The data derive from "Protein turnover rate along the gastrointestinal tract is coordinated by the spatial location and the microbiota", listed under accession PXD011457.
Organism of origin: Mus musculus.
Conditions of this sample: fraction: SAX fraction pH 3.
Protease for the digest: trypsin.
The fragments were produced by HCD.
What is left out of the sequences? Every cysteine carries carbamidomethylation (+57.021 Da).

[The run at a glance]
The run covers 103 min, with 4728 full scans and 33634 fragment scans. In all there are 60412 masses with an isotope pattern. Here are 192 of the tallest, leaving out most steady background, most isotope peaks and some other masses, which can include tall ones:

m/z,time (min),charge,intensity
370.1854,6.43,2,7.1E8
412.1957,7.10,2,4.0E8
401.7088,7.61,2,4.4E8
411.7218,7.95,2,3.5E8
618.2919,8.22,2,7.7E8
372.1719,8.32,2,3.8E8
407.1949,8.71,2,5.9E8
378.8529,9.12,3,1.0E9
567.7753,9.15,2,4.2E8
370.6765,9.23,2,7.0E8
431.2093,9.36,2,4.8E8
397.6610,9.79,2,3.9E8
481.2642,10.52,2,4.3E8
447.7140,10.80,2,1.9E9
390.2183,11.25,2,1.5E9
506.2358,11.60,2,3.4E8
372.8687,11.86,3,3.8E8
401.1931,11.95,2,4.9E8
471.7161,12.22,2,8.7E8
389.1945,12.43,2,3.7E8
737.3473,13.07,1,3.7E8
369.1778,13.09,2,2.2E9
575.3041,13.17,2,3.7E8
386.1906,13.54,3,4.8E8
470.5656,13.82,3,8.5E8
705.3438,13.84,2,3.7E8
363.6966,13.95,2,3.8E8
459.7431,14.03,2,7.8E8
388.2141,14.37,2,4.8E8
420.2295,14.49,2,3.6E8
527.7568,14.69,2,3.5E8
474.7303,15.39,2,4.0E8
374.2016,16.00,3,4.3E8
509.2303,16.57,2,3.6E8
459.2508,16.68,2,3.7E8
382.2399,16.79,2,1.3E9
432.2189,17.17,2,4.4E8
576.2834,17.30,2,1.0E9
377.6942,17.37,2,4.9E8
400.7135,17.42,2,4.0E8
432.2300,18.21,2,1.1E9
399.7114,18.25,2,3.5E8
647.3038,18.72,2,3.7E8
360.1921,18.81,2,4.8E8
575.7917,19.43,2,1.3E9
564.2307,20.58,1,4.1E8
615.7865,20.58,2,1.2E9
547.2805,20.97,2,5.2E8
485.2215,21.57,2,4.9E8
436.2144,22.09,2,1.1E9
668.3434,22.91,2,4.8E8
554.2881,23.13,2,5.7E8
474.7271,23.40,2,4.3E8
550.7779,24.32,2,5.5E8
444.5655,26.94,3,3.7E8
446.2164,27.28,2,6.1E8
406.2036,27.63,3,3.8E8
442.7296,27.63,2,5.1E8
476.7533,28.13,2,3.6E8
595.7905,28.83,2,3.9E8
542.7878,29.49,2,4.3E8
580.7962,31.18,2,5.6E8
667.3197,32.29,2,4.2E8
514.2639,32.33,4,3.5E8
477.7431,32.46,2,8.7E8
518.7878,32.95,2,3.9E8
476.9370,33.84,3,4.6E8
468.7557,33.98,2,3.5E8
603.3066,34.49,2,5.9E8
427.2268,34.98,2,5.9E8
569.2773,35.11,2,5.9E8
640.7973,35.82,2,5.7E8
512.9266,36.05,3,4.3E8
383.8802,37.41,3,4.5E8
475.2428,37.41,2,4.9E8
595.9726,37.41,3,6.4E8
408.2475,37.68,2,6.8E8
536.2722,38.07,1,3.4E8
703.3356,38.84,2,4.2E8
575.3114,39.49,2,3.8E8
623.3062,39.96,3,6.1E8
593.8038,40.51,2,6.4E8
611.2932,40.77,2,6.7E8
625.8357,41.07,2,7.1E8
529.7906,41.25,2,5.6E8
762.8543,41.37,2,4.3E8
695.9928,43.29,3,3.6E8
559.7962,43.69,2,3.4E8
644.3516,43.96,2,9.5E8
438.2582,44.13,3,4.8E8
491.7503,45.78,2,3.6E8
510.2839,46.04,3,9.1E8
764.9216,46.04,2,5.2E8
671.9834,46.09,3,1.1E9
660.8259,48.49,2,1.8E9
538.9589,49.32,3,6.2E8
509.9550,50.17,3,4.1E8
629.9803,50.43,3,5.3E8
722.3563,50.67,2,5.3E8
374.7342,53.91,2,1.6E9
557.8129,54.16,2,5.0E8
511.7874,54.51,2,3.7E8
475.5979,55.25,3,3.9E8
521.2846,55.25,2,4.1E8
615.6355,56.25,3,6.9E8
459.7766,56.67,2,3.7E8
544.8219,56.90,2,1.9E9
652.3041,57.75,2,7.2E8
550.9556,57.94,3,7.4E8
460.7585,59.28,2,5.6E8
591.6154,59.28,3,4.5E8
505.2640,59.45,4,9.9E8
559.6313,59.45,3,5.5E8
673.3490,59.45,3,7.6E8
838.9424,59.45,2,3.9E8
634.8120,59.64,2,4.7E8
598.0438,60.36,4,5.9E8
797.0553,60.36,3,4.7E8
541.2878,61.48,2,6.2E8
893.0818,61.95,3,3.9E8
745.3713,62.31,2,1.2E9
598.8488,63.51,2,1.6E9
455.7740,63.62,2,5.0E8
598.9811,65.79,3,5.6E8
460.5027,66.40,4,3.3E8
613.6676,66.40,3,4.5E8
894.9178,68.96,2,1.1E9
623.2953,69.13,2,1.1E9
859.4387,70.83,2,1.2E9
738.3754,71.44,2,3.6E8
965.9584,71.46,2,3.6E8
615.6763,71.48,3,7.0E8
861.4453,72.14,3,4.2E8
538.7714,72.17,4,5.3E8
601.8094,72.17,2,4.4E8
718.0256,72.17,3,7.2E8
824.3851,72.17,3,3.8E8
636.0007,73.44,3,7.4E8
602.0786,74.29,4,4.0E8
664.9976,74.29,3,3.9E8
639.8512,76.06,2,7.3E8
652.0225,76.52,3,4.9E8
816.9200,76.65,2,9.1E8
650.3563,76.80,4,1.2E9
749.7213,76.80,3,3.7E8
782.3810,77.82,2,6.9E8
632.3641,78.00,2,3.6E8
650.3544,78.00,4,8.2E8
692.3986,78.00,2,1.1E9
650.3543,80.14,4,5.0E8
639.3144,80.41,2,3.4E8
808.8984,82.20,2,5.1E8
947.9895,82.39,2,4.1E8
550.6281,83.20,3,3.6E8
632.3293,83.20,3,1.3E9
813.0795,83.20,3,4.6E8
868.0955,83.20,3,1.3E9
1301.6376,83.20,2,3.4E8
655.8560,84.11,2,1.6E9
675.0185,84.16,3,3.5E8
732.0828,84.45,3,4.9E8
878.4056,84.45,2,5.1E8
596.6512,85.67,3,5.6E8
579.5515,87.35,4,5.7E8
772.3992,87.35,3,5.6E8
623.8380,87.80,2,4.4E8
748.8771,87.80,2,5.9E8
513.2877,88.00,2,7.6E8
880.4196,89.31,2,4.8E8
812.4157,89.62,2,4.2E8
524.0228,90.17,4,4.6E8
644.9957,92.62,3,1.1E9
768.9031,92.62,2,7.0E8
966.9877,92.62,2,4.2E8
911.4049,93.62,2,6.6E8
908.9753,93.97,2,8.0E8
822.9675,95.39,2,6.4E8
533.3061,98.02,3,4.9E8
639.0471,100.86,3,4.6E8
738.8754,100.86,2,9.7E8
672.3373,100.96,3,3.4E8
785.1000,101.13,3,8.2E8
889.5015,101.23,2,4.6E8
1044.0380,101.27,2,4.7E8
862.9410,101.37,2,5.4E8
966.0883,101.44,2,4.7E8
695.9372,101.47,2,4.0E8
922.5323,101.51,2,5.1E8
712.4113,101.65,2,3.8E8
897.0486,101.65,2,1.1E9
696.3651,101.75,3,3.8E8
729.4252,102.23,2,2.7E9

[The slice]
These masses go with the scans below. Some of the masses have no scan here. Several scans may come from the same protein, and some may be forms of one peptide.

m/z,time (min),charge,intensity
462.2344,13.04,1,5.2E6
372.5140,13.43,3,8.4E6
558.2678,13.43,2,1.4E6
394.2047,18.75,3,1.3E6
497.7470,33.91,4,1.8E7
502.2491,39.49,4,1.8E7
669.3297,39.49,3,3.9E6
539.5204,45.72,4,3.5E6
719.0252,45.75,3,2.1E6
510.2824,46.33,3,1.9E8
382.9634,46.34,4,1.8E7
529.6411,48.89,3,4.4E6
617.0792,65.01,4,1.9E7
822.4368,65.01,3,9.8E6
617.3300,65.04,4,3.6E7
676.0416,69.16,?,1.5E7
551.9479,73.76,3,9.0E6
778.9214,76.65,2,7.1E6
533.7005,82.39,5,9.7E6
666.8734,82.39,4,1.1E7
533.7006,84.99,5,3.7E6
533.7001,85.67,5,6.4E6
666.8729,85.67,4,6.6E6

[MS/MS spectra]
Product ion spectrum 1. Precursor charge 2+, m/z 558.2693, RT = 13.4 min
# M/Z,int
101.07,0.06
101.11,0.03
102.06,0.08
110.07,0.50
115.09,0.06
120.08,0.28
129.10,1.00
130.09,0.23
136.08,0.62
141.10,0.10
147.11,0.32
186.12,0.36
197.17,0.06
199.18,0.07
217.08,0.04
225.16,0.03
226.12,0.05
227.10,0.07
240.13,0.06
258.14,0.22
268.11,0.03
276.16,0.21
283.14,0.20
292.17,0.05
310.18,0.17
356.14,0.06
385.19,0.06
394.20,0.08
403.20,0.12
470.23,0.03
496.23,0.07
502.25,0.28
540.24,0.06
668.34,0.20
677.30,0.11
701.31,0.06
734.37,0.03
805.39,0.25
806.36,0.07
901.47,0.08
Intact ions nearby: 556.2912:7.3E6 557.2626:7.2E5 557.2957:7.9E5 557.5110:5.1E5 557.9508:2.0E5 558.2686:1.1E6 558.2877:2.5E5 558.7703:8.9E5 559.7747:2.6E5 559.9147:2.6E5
Sequence: YFHSRDYK
Confidence: 0.95
Source protein: Flavin-containing monooxygenase 5 (Fmo5, P97872)
Explained peaks: 147.11 y1, 310.18 y2, 668.34 y5, 805.39 y6, 403.20 y6++, 806.36 b6, 129.10 y1-H2O, 130.09 y1-NH3, 292.17 y2-H2O, 394.20 y6-H2O++, 283.14 a2, 496.23 HSRD internal, 101.11 immonium K, 110.07 immonium H, 120.08 immonium F, 136.08 immonium Y

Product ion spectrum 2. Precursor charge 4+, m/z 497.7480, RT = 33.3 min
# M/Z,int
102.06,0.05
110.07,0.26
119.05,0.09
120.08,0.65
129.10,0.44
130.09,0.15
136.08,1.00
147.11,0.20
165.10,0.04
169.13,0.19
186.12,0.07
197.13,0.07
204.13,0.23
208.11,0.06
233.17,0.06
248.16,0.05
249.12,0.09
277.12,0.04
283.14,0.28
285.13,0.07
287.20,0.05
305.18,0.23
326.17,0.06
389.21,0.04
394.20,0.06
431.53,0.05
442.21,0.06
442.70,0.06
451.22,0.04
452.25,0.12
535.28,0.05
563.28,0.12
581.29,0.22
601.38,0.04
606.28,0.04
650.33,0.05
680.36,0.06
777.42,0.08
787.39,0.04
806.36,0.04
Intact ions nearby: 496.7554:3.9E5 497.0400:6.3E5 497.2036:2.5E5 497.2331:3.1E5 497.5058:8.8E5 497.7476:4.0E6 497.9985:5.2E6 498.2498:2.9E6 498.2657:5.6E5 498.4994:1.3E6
Sequence: YFHSRDYKNPVEFTGK
Confidence: 0.99
Source protein: Flavin-containing monooxygenase 5 (Fmo5, P97872)
Explained peaks: 147.11 y1, 204.13 y2, 305.18 y3, 452.25 y4, 581.29 y5, 680.36 y6, 777.42 y7, 389.21 y7++, 806.36 b6, 606.28 b9++, 129.10 y1-H2O, 130.09 y1-NH3, 186.12 y2-H2O, 563.28 y5-H2O, 283.14 a2, 169.13 PV-CO internal, 197.13 PV internal, 249.12 FT internal, 277.12 EF internal, 285.13 FH internal, 326.17 PVE internal, 102.06 immonium E, 110.07 immonium H, 120.08 immonium F, 136.08 immonium Y

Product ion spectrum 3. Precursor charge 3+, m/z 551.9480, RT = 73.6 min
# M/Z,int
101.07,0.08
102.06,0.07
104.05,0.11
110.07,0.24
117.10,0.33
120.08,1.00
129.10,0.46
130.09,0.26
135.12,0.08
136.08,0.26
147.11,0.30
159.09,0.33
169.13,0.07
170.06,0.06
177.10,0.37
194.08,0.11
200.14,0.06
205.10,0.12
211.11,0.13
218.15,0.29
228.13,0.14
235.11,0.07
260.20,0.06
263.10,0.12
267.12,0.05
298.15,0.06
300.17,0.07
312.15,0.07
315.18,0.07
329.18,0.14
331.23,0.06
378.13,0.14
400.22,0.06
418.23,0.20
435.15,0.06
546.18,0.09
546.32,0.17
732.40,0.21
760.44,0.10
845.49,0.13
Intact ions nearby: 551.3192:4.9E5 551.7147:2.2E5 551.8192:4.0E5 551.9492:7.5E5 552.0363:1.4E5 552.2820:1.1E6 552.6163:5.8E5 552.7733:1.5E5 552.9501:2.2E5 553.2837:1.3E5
Sequence: VQGFDDFLWKAEAK
Confidence: 0.99
Source protein: ATP-binding cassette sub-family G member 8 (Abcg8, Q9DBM0)
Explained peaks: 147.11 y1, 218.15 y2, 418.23 y4, 546.32 y5, 732.40 y6, 845.49 y7, 228.13 b2, 129.10 y1-H2O, 130.09 y1-NH3, 329.18 y3-H2O, 400.22 y4-H2O, 211.11 b2-NH3, 200.14 a2, 177.10 GF-CO internal, 205.10 GF internal, 235.11 FD-CO internal, 263.10 FD internal, 300.17 LW internal, 315.18 WK internal, 378.13 FDD internal, 435.15 GFDD internal, 101.07 immonium Q, 102.06 immonium E, 120.08 immonium F, 159.09 immonium W

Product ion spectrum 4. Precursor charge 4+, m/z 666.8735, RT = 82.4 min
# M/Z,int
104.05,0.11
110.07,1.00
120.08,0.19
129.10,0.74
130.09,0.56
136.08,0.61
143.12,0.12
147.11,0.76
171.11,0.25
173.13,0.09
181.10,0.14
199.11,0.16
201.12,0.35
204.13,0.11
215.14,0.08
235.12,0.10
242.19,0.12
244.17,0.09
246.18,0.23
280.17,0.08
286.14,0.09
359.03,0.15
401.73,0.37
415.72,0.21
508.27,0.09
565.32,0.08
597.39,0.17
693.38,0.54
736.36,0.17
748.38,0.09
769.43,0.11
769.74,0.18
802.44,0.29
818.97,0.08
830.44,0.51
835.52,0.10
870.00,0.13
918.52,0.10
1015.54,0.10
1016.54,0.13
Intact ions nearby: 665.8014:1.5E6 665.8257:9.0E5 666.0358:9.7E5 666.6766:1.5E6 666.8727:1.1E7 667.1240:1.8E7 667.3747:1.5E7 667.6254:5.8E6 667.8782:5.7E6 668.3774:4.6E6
Sequence: HRALSQHPTVNDDLPNRIIAGLVK
Confidence: 0.90
Source protein: Flavin-containing monooxygenase 5 (Fmo5, P97872)
Explained peaks: 147.11 y1, 246.18 y2, 244.17 y5++, 597.39 y11++, 818.97 y15++, 565.32 b5, 693.38 b6, 830.44 b7, 415.72 b7++, 736.36 b13++, 129.10 y1-H2O, 130.09 y1-NH3, 802.44 a7, 143.12 GL-CO internal, 171.11 GL internal, 173.13 LS-CO internal, 181.10 PT-H2O internal, 199.11 PT internal, 201.12 LS internal, 235.12 HP internal, 110.07 immonium H

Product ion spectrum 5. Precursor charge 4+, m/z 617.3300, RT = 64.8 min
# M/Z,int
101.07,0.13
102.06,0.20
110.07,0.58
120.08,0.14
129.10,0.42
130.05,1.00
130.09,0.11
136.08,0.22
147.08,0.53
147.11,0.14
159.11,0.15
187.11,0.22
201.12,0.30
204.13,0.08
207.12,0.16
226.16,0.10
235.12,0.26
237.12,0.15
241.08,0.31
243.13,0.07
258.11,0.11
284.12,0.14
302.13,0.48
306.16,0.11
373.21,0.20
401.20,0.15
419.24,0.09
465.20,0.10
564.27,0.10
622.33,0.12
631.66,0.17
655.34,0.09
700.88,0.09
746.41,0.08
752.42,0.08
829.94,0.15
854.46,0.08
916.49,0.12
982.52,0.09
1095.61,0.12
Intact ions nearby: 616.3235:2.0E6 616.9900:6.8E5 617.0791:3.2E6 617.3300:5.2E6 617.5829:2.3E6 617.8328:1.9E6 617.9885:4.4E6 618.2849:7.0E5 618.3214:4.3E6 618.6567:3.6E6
Sequence: VSDVYPKKEEELGALPHAILEQ with an M+1 precursor
Confidence: 0.90
Source protein: Solute carrier family 2, facilitated glucose transporter member 5 (Slc2a5, Q9WV38)
Explained peaks: 147.08 y1, 187.11 b2, 302.13 b3, 401.20 b4, 564.27 b5, 829.94 b15++, 631.66 b17+++, 655.34 b18+++, 130.05 y1-NH3, 258.11 y2-H2O, 284.12 b3-H2O, 159.11 a2, 373.21 a4, 207.12 PH-CO internal, 226.16 PK internal, 235.12 PH internal, 243.13 EL internal, 306.16 PHA internal, 419.24 ALPH internal, 465.20 SDVY internal, 101.07 immonium Q, 102.06 immonium E, 110.07 immonium H, 136.08 immonium Y

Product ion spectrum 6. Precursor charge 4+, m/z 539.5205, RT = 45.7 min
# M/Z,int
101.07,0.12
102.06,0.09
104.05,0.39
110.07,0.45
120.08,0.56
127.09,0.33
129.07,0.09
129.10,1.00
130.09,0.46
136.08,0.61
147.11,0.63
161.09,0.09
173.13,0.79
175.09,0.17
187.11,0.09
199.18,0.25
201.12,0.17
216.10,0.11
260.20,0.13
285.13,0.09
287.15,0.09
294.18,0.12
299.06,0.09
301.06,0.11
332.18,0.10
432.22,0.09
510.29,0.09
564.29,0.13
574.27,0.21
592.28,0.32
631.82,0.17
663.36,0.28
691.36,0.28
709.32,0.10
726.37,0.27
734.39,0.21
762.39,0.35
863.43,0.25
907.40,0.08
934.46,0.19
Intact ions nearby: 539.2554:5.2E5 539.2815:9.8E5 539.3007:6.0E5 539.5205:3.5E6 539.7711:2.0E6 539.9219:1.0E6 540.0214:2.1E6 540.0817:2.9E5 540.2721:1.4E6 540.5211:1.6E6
Sequence: FRNSSVAMGASLAHSEYSLK
Confidence: 0.99
Source protein: Copper homeostasis protein cutC homolog (Cutc, Q9D8X1)
Explained peaks: 147.11 y1, 260.20 y2, 510.29 y4, 726.37 y6, 863.43 y7, 432.22 y7++, 934.46 y8, 631.82 y12++, 592.28 b5, 691.36 b6, 762.39 b7, 129.10 y1-H2O, 130.09 y1-NH3, 287.15 b2-NH3, 574.27 b5-H2O, 564.29 a5, 663.36 a6, 734.39 a7, 101.07 GA-CO internal, 129.07 GA internal, 173.13 SL-CO internal, 187.11 SV internal, 201.12 SL internal, 216.10 GAS internal, 102.06 immonium E, 104.05 immonium M, 110.07 immonium H, 120.08 immonium F, 136.08 immonium Y

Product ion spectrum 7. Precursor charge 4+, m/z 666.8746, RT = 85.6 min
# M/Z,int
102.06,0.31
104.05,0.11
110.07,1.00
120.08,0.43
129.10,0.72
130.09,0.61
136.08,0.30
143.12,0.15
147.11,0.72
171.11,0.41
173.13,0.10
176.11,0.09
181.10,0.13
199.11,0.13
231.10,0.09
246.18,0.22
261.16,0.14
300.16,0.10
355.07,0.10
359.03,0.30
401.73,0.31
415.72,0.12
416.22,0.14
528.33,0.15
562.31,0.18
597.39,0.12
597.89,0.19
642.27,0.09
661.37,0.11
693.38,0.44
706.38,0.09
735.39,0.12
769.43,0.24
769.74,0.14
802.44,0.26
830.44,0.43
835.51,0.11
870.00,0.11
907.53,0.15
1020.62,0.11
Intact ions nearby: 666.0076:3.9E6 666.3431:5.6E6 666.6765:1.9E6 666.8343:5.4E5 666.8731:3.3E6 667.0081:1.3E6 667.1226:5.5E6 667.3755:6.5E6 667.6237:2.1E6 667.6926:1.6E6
The same precursor as scan 4, but 3 min later. The peaks in common include scan 4's b6, b7, b7++, y1, y2 and y11++.
Sequence: HRALSQHPTVNDDLPNRIIAGLVK
Confidence: 0.90
Source protein: Flavin-containing monooxygenase 5 (Fmo5, P97872)
Explained peaks: 147.11 y1, 246.18 y2, 597.39 y11++, 693.38 b6, 830.44 b7, 415.72 b7++, 129.10 y1-H2O, 130.09 y1-NH3, 802.44 a7, 642.27 PTVNDD internal, 110.07 immonium H

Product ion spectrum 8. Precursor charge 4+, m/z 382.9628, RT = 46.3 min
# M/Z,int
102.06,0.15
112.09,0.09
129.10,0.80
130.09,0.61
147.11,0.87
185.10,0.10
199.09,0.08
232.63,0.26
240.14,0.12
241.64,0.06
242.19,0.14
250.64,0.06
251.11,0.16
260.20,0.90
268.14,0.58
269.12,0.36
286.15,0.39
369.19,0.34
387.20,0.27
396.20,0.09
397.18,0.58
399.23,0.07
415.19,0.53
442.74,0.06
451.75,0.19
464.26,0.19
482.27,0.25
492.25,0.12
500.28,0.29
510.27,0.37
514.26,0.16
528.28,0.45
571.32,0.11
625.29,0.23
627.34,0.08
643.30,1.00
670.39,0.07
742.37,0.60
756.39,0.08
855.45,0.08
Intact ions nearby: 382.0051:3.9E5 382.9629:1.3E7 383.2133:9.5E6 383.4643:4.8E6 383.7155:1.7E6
Sequence: ERELVERLEDLK
Confidence: 0.99
Source protein: Calcium uniporter protein, mitochondrial (Mcu, Q3UMR5)
Explained peaks: 147.11 y1, 260.20 y2, 451.75 y7++, 286.15 b2, 415.19 b3, 528.28 b4, 627.34 b5, 756.39 b6, 129.10 y1-H2O, 130.09 y1-NH3, 242.19 y2-H2O, 442.74 y7-H2O++, 268.14 b2-H2O, 269.12 b2-NH3, 397.18 b3-H2O, 199.09 b3-H2O++, 510.27 b4-H2O, 102.06 a1, 387.20 a3, 500.28 a4, 399.23 REL internal, 514.26 RLED internal, 112.09 immonium R-NH3

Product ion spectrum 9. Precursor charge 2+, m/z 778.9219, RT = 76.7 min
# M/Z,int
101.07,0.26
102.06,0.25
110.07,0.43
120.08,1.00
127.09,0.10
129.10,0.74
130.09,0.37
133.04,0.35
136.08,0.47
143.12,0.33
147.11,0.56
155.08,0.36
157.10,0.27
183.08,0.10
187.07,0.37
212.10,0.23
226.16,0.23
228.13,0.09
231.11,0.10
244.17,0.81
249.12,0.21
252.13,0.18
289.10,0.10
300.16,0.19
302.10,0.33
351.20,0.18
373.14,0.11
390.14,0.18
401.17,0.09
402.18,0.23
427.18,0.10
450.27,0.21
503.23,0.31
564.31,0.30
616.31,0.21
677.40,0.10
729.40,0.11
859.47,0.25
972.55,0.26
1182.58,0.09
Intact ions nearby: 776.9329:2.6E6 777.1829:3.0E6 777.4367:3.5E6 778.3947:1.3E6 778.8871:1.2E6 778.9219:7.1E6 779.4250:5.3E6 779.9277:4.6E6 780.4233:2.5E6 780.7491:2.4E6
Sequence: VGEDALLTCQLLPK
Confidence: 0.99
Source protein: Butyrophilin-like protein 2 (Btnl2, O70355)
Explained peaks: 147.11 y1, 244.17 y2, 859.47 y7, 972.55 y8, 729.40 y13++, 157.10 b2, 401.17 b4, 130.09 y1-NH3, 226.16 y2-H2O, 1182.58 b11-H2O, 129.10 a2, 300.16 DAL internal, 302.10 GED internal, 373.14 GEDA internal, 390.14 TCQ internal, 402.18 CQL internal, 503.23 LTCQ internal, 101.07 immonium Q, 102.06 immonium E, 133.04 immonium C(cam)

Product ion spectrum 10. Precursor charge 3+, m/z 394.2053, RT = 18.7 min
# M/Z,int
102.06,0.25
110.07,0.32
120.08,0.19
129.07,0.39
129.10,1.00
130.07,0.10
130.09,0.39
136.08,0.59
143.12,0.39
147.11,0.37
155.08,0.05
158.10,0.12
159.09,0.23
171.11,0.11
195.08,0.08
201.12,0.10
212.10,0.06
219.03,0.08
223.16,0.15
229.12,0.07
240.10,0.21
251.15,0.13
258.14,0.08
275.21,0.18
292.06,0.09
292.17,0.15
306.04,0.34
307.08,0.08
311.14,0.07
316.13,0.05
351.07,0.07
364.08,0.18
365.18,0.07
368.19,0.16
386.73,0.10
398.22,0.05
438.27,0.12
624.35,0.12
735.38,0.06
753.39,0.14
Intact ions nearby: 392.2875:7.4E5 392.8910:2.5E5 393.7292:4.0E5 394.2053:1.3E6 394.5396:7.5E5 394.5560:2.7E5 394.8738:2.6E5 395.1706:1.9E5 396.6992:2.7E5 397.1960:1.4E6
Sequence: EQAVEWYKK
Confidence: 0.99
Source protein: Spastin (Spast, Q9QYY8)
Explained peaks: 147.11 y1, 275.21 y2, 438.27 y3, 624.35 y4, 753.39 y5, 129.10 y1-H2O, 130.09 y1-NH3, 735.38 y5-H2O, 368.19 y5-H2O++, 240.10 b2-H2O, 311.14 b3-H2O, 102.06 a1, 136.08 immonium Y, 159.09 immonium W

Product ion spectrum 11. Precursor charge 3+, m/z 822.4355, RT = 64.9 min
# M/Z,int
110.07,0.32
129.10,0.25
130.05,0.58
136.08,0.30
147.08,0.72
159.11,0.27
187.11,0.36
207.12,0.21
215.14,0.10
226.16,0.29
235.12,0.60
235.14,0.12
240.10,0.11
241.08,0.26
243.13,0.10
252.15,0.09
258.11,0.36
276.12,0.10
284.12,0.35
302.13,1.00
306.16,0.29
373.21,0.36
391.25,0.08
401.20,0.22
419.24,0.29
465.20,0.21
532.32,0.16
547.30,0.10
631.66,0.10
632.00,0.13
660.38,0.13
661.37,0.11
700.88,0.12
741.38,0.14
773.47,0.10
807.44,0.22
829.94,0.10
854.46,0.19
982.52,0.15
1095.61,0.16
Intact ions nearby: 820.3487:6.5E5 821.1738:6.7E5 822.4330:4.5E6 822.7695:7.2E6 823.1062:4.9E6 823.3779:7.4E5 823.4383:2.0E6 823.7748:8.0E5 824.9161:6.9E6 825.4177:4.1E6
Sequence: VSDVYPKKEEELGALPHAILEQ
Confidence: 0.90
Source protein: Solute carrier family 2, facilitated glucose transporter member 5 (Slc2a5, Q9WV38)
Explained peaks: 147.08 y1, 276.12 y2, 807.44 y7, 187.11 b2, 302.13 b3, 401.20 b4, 829.94 b15++, 982.52 b18++, 130.05 y1-NH3, 258.11 y2-H2O, 284.12 b3-H2O, 159.11 a2, 373.21 a4, 207.12 PH-CO internal, 215.14 EL-CO internal, 226.16 PK internal, 235.12 PH internal, 243.13 EL internal, 306.16 PHA internal, 419.24 ALPH internal, 465.20 SDVY internal, 532.32 PHAIL internal, 661.37 PHAILE internal, 741.38 PKKEEE internal, 110.07 immonium H, 136.08 immonium Y

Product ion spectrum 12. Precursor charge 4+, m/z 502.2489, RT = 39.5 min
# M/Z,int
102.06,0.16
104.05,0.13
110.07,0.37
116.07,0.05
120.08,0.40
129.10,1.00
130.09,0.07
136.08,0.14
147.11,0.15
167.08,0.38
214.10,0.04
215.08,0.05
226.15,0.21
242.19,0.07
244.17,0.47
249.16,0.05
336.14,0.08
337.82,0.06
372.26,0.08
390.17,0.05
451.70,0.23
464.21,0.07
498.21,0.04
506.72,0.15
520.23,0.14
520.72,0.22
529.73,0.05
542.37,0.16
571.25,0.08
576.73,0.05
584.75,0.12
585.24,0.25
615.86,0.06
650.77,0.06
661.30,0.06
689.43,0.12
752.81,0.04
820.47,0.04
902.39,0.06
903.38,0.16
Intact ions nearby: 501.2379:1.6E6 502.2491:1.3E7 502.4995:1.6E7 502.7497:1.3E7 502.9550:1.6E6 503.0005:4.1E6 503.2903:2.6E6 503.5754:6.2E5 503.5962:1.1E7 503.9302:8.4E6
Sequence: QMNQRFDHEMFGLKPK
Confidence: 0.90
Source protein: Flavin-containing monooxygenase 5 (Fmo5, P97872)
Explained peaks: 147.11 y1, 244.17 y2, 372.26 y3, 542.37 y5, 689.43 y6, 820.47 y7, 129.10 y1-H2O, 130.09 y1-NH3, 226.15 y2-H2O, 902.39 b7-H2O, 903.38 b7-NH3, 451.70 b7-H2O++, 520.23 b8-H2O++, 520.72 b8-NH3++, 584.75 b9-H2O++, 585.24 b9-NH3++, 650.77 b10-NH3++, 752.81 b12-NH3++, 242.19 LK internal, 336.14 MFG internal, 102.06 immonium E, 104.05 immonium M, 110.07 immonium H, 120.08 immonium F

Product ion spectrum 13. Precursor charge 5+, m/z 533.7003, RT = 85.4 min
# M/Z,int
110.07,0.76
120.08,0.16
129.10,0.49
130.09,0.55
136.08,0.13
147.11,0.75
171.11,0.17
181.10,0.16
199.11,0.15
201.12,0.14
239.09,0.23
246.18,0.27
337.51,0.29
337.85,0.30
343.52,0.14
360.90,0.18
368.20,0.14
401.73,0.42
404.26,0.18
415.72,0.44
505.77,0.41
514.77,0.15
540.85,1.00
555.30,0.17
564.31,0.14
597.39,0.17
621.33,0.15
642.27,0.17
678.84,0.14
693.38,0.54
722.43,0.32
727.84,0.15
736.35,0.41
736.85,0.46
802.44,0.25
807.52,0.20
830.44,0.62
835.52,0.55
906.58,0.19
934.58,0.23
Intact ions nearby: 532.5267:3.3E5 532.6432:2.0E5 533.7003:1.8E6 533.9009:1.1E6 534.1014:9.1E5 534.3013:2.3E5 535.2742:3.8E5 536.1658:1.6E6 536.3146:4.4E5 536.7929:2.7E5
The same neutral mass as scan 4, in a different charge state, but 3 min later. Shared peaks include scan 4's b6, b7, b7++, b13++, y1, y2 and y11++.
Sequence: HRALSQHPTVNDDLPNRIIAGLVK
Confidence: 0.90
Source protein: Flavin-containing monooxygenase 5 (Fmo5, P97872)
Explained peaks: 147.11 y1, 246.18 y2, 540.85 y10++, 360.90 y10+++, 597.39 y11++, 693.38 b6, 830.44 b7, 415.72 b7++, 514.77 b9++, 343.52 b9+++, 564.31 b10++, 621.33 b11++, 678.84 b12++, 736.35 b13++, 129.10 y1-H2O, 130.09 y1-NH3, 505.77 b9-H2O++, 555.30 b10-H2O++, 727.84 b13-NH3++, 802.44 a7, 171.11 GL internal, 181.10 PT-H2O internal, 199.11 PT internal, 201.12 LS internal, 368.20 PNR internal, 642.27 PTVNDD internal, 110.07 immonium H, 736.85 b13++ 13C

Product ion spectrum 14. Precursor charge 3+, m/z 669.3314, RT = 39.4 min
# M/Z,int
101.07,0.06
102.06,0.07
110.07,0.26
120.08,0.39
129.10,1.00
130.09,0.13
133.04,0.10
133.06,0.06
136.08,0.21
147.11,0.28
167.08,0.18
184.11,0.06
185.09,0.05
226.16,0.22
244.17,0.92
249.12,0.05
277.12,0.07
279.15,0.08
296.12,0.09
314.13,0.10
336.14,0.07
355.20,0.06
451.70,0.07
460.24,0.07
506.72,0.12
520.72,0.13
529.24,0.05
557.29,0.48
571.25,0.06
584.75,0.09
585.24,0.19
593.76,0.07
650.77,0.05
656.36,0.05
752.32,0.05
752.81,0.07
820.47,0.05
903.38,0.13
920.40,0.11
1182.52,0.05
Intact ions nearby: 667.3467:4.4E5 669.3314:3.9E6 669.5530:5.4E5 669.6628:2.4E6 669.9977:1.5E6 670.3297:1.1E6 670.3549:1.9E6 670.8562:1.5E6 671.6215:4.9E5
Same neutral mass as scan 12, in a different charge state and at about the same time. The peaks in common include that scan's y1, y2 and y7.
Sequence: QMNQRFDHEMFGLKPK
Confidence: 0.90
Source protein: Flavin-containing monooxygenase 5 (Fmo5, P97872)
Explained peaks: 147.11 y1, 244.17 y2, 820.47 y7, 920.40 b7, 529.24 b8++, 593.76 b9++, 129.10 y1-H2O, 130.09 y1-NH3, 226.16 y2-H2O, 903.38 b7-NH3, 451.70 b7-H2O++, 520.72 b8-NH3++, 584.75 b9-H2O++, 585.24 b9-NH3++, 650.77 b10-NH3++, 752.32 b12-H2O++, 752.81 b12-NH3++, 101.07 a1, 336.14 MFG internal, 102.06 immonium E, 110.07 immonium H, 120.08 immonium F

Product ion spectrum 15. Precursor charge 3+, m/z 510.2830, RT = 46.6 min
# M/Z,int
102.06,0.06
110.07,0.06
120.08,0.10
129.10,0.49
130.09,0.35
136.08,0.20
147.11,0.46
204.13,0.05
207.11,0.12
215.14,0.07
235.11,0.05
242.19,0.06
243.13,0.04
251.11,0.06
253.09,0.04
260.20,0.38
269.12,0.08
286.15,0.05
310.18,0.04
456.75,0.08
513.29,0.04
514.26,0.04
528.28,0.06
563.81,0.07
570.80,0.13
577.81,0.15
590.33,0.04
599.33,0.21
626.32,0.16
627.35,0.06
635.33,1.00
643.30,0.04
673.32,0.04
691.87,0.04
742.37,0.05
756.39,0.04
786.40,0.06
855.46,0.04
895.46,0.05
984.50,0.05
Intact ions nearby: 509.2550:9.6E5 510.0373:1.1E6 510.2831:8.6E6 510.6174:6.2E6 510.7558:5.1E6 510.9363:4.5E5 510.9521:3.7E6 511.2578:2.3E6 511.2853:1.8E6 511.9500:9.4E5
Same neutral mass as scan 8, in a different charge state and at about the same time. Recurring here: that scan's b2, b4, b5, b6, y1 and y2.
Sequence: ERELVERLEDLK
Confidence: 0.99
Source protein: Calcium uniporter protein, mitochondrial (Mcu, Q3UMR5)
Explained peaks: 147.11 y1, 260.20 y2, 286.15 b2, 528.28 b4, 627.35 b5, 756.39 b6, 456.75 b7++, 513.29 b8++, 577.81 b9++, 635.33 b10++, 691.87 b11++, 129.10 y1-H2O, 130.09 y1-NH3, 242.19 y2-H2O, 269.12 b2-NH3, 895.46 b7-NH3, 626.32 b10-H2O++, 102.06 a1, 215.14 EL-CO internal, 243.13 EL internal, 514.26 RLED internal

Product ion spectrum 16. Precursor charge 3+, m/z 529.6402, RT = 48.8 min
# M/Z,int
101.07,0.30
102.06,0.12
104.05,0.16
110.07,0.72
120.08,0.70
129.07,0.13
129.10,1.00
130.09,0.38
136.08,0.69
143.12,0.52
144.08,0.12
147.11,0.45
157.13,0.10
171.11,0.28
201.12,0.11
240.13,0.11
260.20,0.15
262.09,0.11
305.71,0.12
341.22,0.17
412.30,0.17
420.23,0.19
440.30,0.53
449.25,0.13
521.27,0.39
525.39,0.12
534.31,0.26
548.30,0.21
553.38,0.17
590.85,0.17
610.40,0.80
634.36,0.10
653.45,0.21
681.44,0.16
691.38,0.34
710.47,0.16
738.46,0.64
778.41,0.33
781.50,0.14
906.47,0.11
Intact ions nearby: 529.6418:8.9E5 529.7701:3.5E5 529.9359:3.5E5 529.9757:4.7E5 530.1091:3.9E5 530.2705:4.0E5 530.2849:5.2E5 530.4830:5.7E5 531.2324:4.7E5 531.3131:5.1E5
Sequence: RIAVIGAGASGLTCIK
Confidence: 0.99
Source protein: Flavin-containing monooxygenase 5 (Fmo5, P97872)
Explained peaks: 147.11 y1, 260.20 y2, 420.23 y3, 521.27 y4, 634.36 y5, 691.38 y6, 778.41 y7, 906.47 y9, 440.30 b4, 553.38 b5, 610.40 b6, 305.71 b6++, 681.44 b7, 738.46 b8, 129.10 y1-H2O, 130.09 y1-NH3, 412.30 a4, 525.39 a5, 653.45 a7, 710.47 a8, 101.07 GA-CO internal, 129.07 GA internal, 143.12 AV-CO internal, 171.11 AV internal, 262.09 TC internal

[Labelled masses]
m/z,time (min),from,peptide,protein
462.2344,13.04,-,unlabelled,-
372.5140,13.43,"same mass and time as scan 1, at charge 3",YFHSRDYK,Fmo5
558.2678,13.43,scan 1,YFHSRDYK,Fmo5
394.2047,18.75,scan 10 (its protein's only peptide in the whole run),EQAVEWYKK,Spast (rests on one peptide)
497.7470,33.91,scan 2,YFHSRDYKNPVEFTGK,Fmo5
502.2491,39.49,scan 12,QMNQRFDHEMFGLKPK,Fmo5
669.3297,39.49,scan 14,QMNQRFDHEMFGLKPK,Fmo5
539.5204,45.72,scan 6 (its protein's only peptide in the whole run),FRNSSVAMGASLAHSEYSLK,Cutc (rests on one peptide)
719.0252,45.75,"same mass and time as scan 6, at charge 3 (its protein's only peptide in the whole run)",FRNSSVAMGASLAHSEYSLK,Cutc (rests on one peptide)
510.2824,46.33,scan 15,ERELVERLEDLK,Mcu
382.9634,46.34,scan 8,ERELVERLEDLK,Mcu
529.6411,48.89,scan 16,RIAVIGAGASGLTCIK,Fmo5
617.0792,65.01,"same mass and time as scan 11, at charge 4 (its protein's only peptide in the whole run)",VSDVYPKKEEELGALPHAILEQ,Slc2a5 (rests on one peptide)
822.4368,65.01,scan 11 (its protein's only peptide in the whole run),VSDVYPKKEEELGALPHAILEQ,Slc2a5 (rests on one peptide)
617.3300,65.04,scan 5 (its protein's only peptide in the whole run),VSDVYPKKEEELGALPHAILEQ with an M+1 precursor,Slc2a5 (rests on one peptide)
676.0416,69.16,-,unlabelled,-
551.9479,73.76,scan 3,VQGFDDFLWKAEAK,Abcg8
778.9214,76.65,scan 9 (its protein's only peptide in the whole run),VGEDALLTCQLLPK,Btnl2 (rests on one peptide)
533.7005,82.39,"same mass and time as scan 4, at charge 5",HRALSQHPTVNDDLPNRIIAGLVK,Fmo5
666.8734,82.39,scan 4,HRALSQHPTVNDDLPNRIIAGLVK,Fmo5
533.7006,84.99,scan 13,HRALSQHPTVNDDLPNRIIAGLVK,Fmo5
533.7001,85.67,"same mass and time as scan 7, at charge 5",HRALSQHPTVNDDLPNRIIAGLVK,Fmo5
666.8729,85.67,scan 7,HRALSQHPTVNDDLPNRIIAGLVK,Fmo5

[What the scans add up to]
- Scans 1, 2, 4, 7, 12, 13, 14 and 16: 5 peptides of Flavin-containing monooxygenase 5 (Fmo5, P97872). These scans cover residues 5-20, 171-186 and 260-299 of its 533 residues.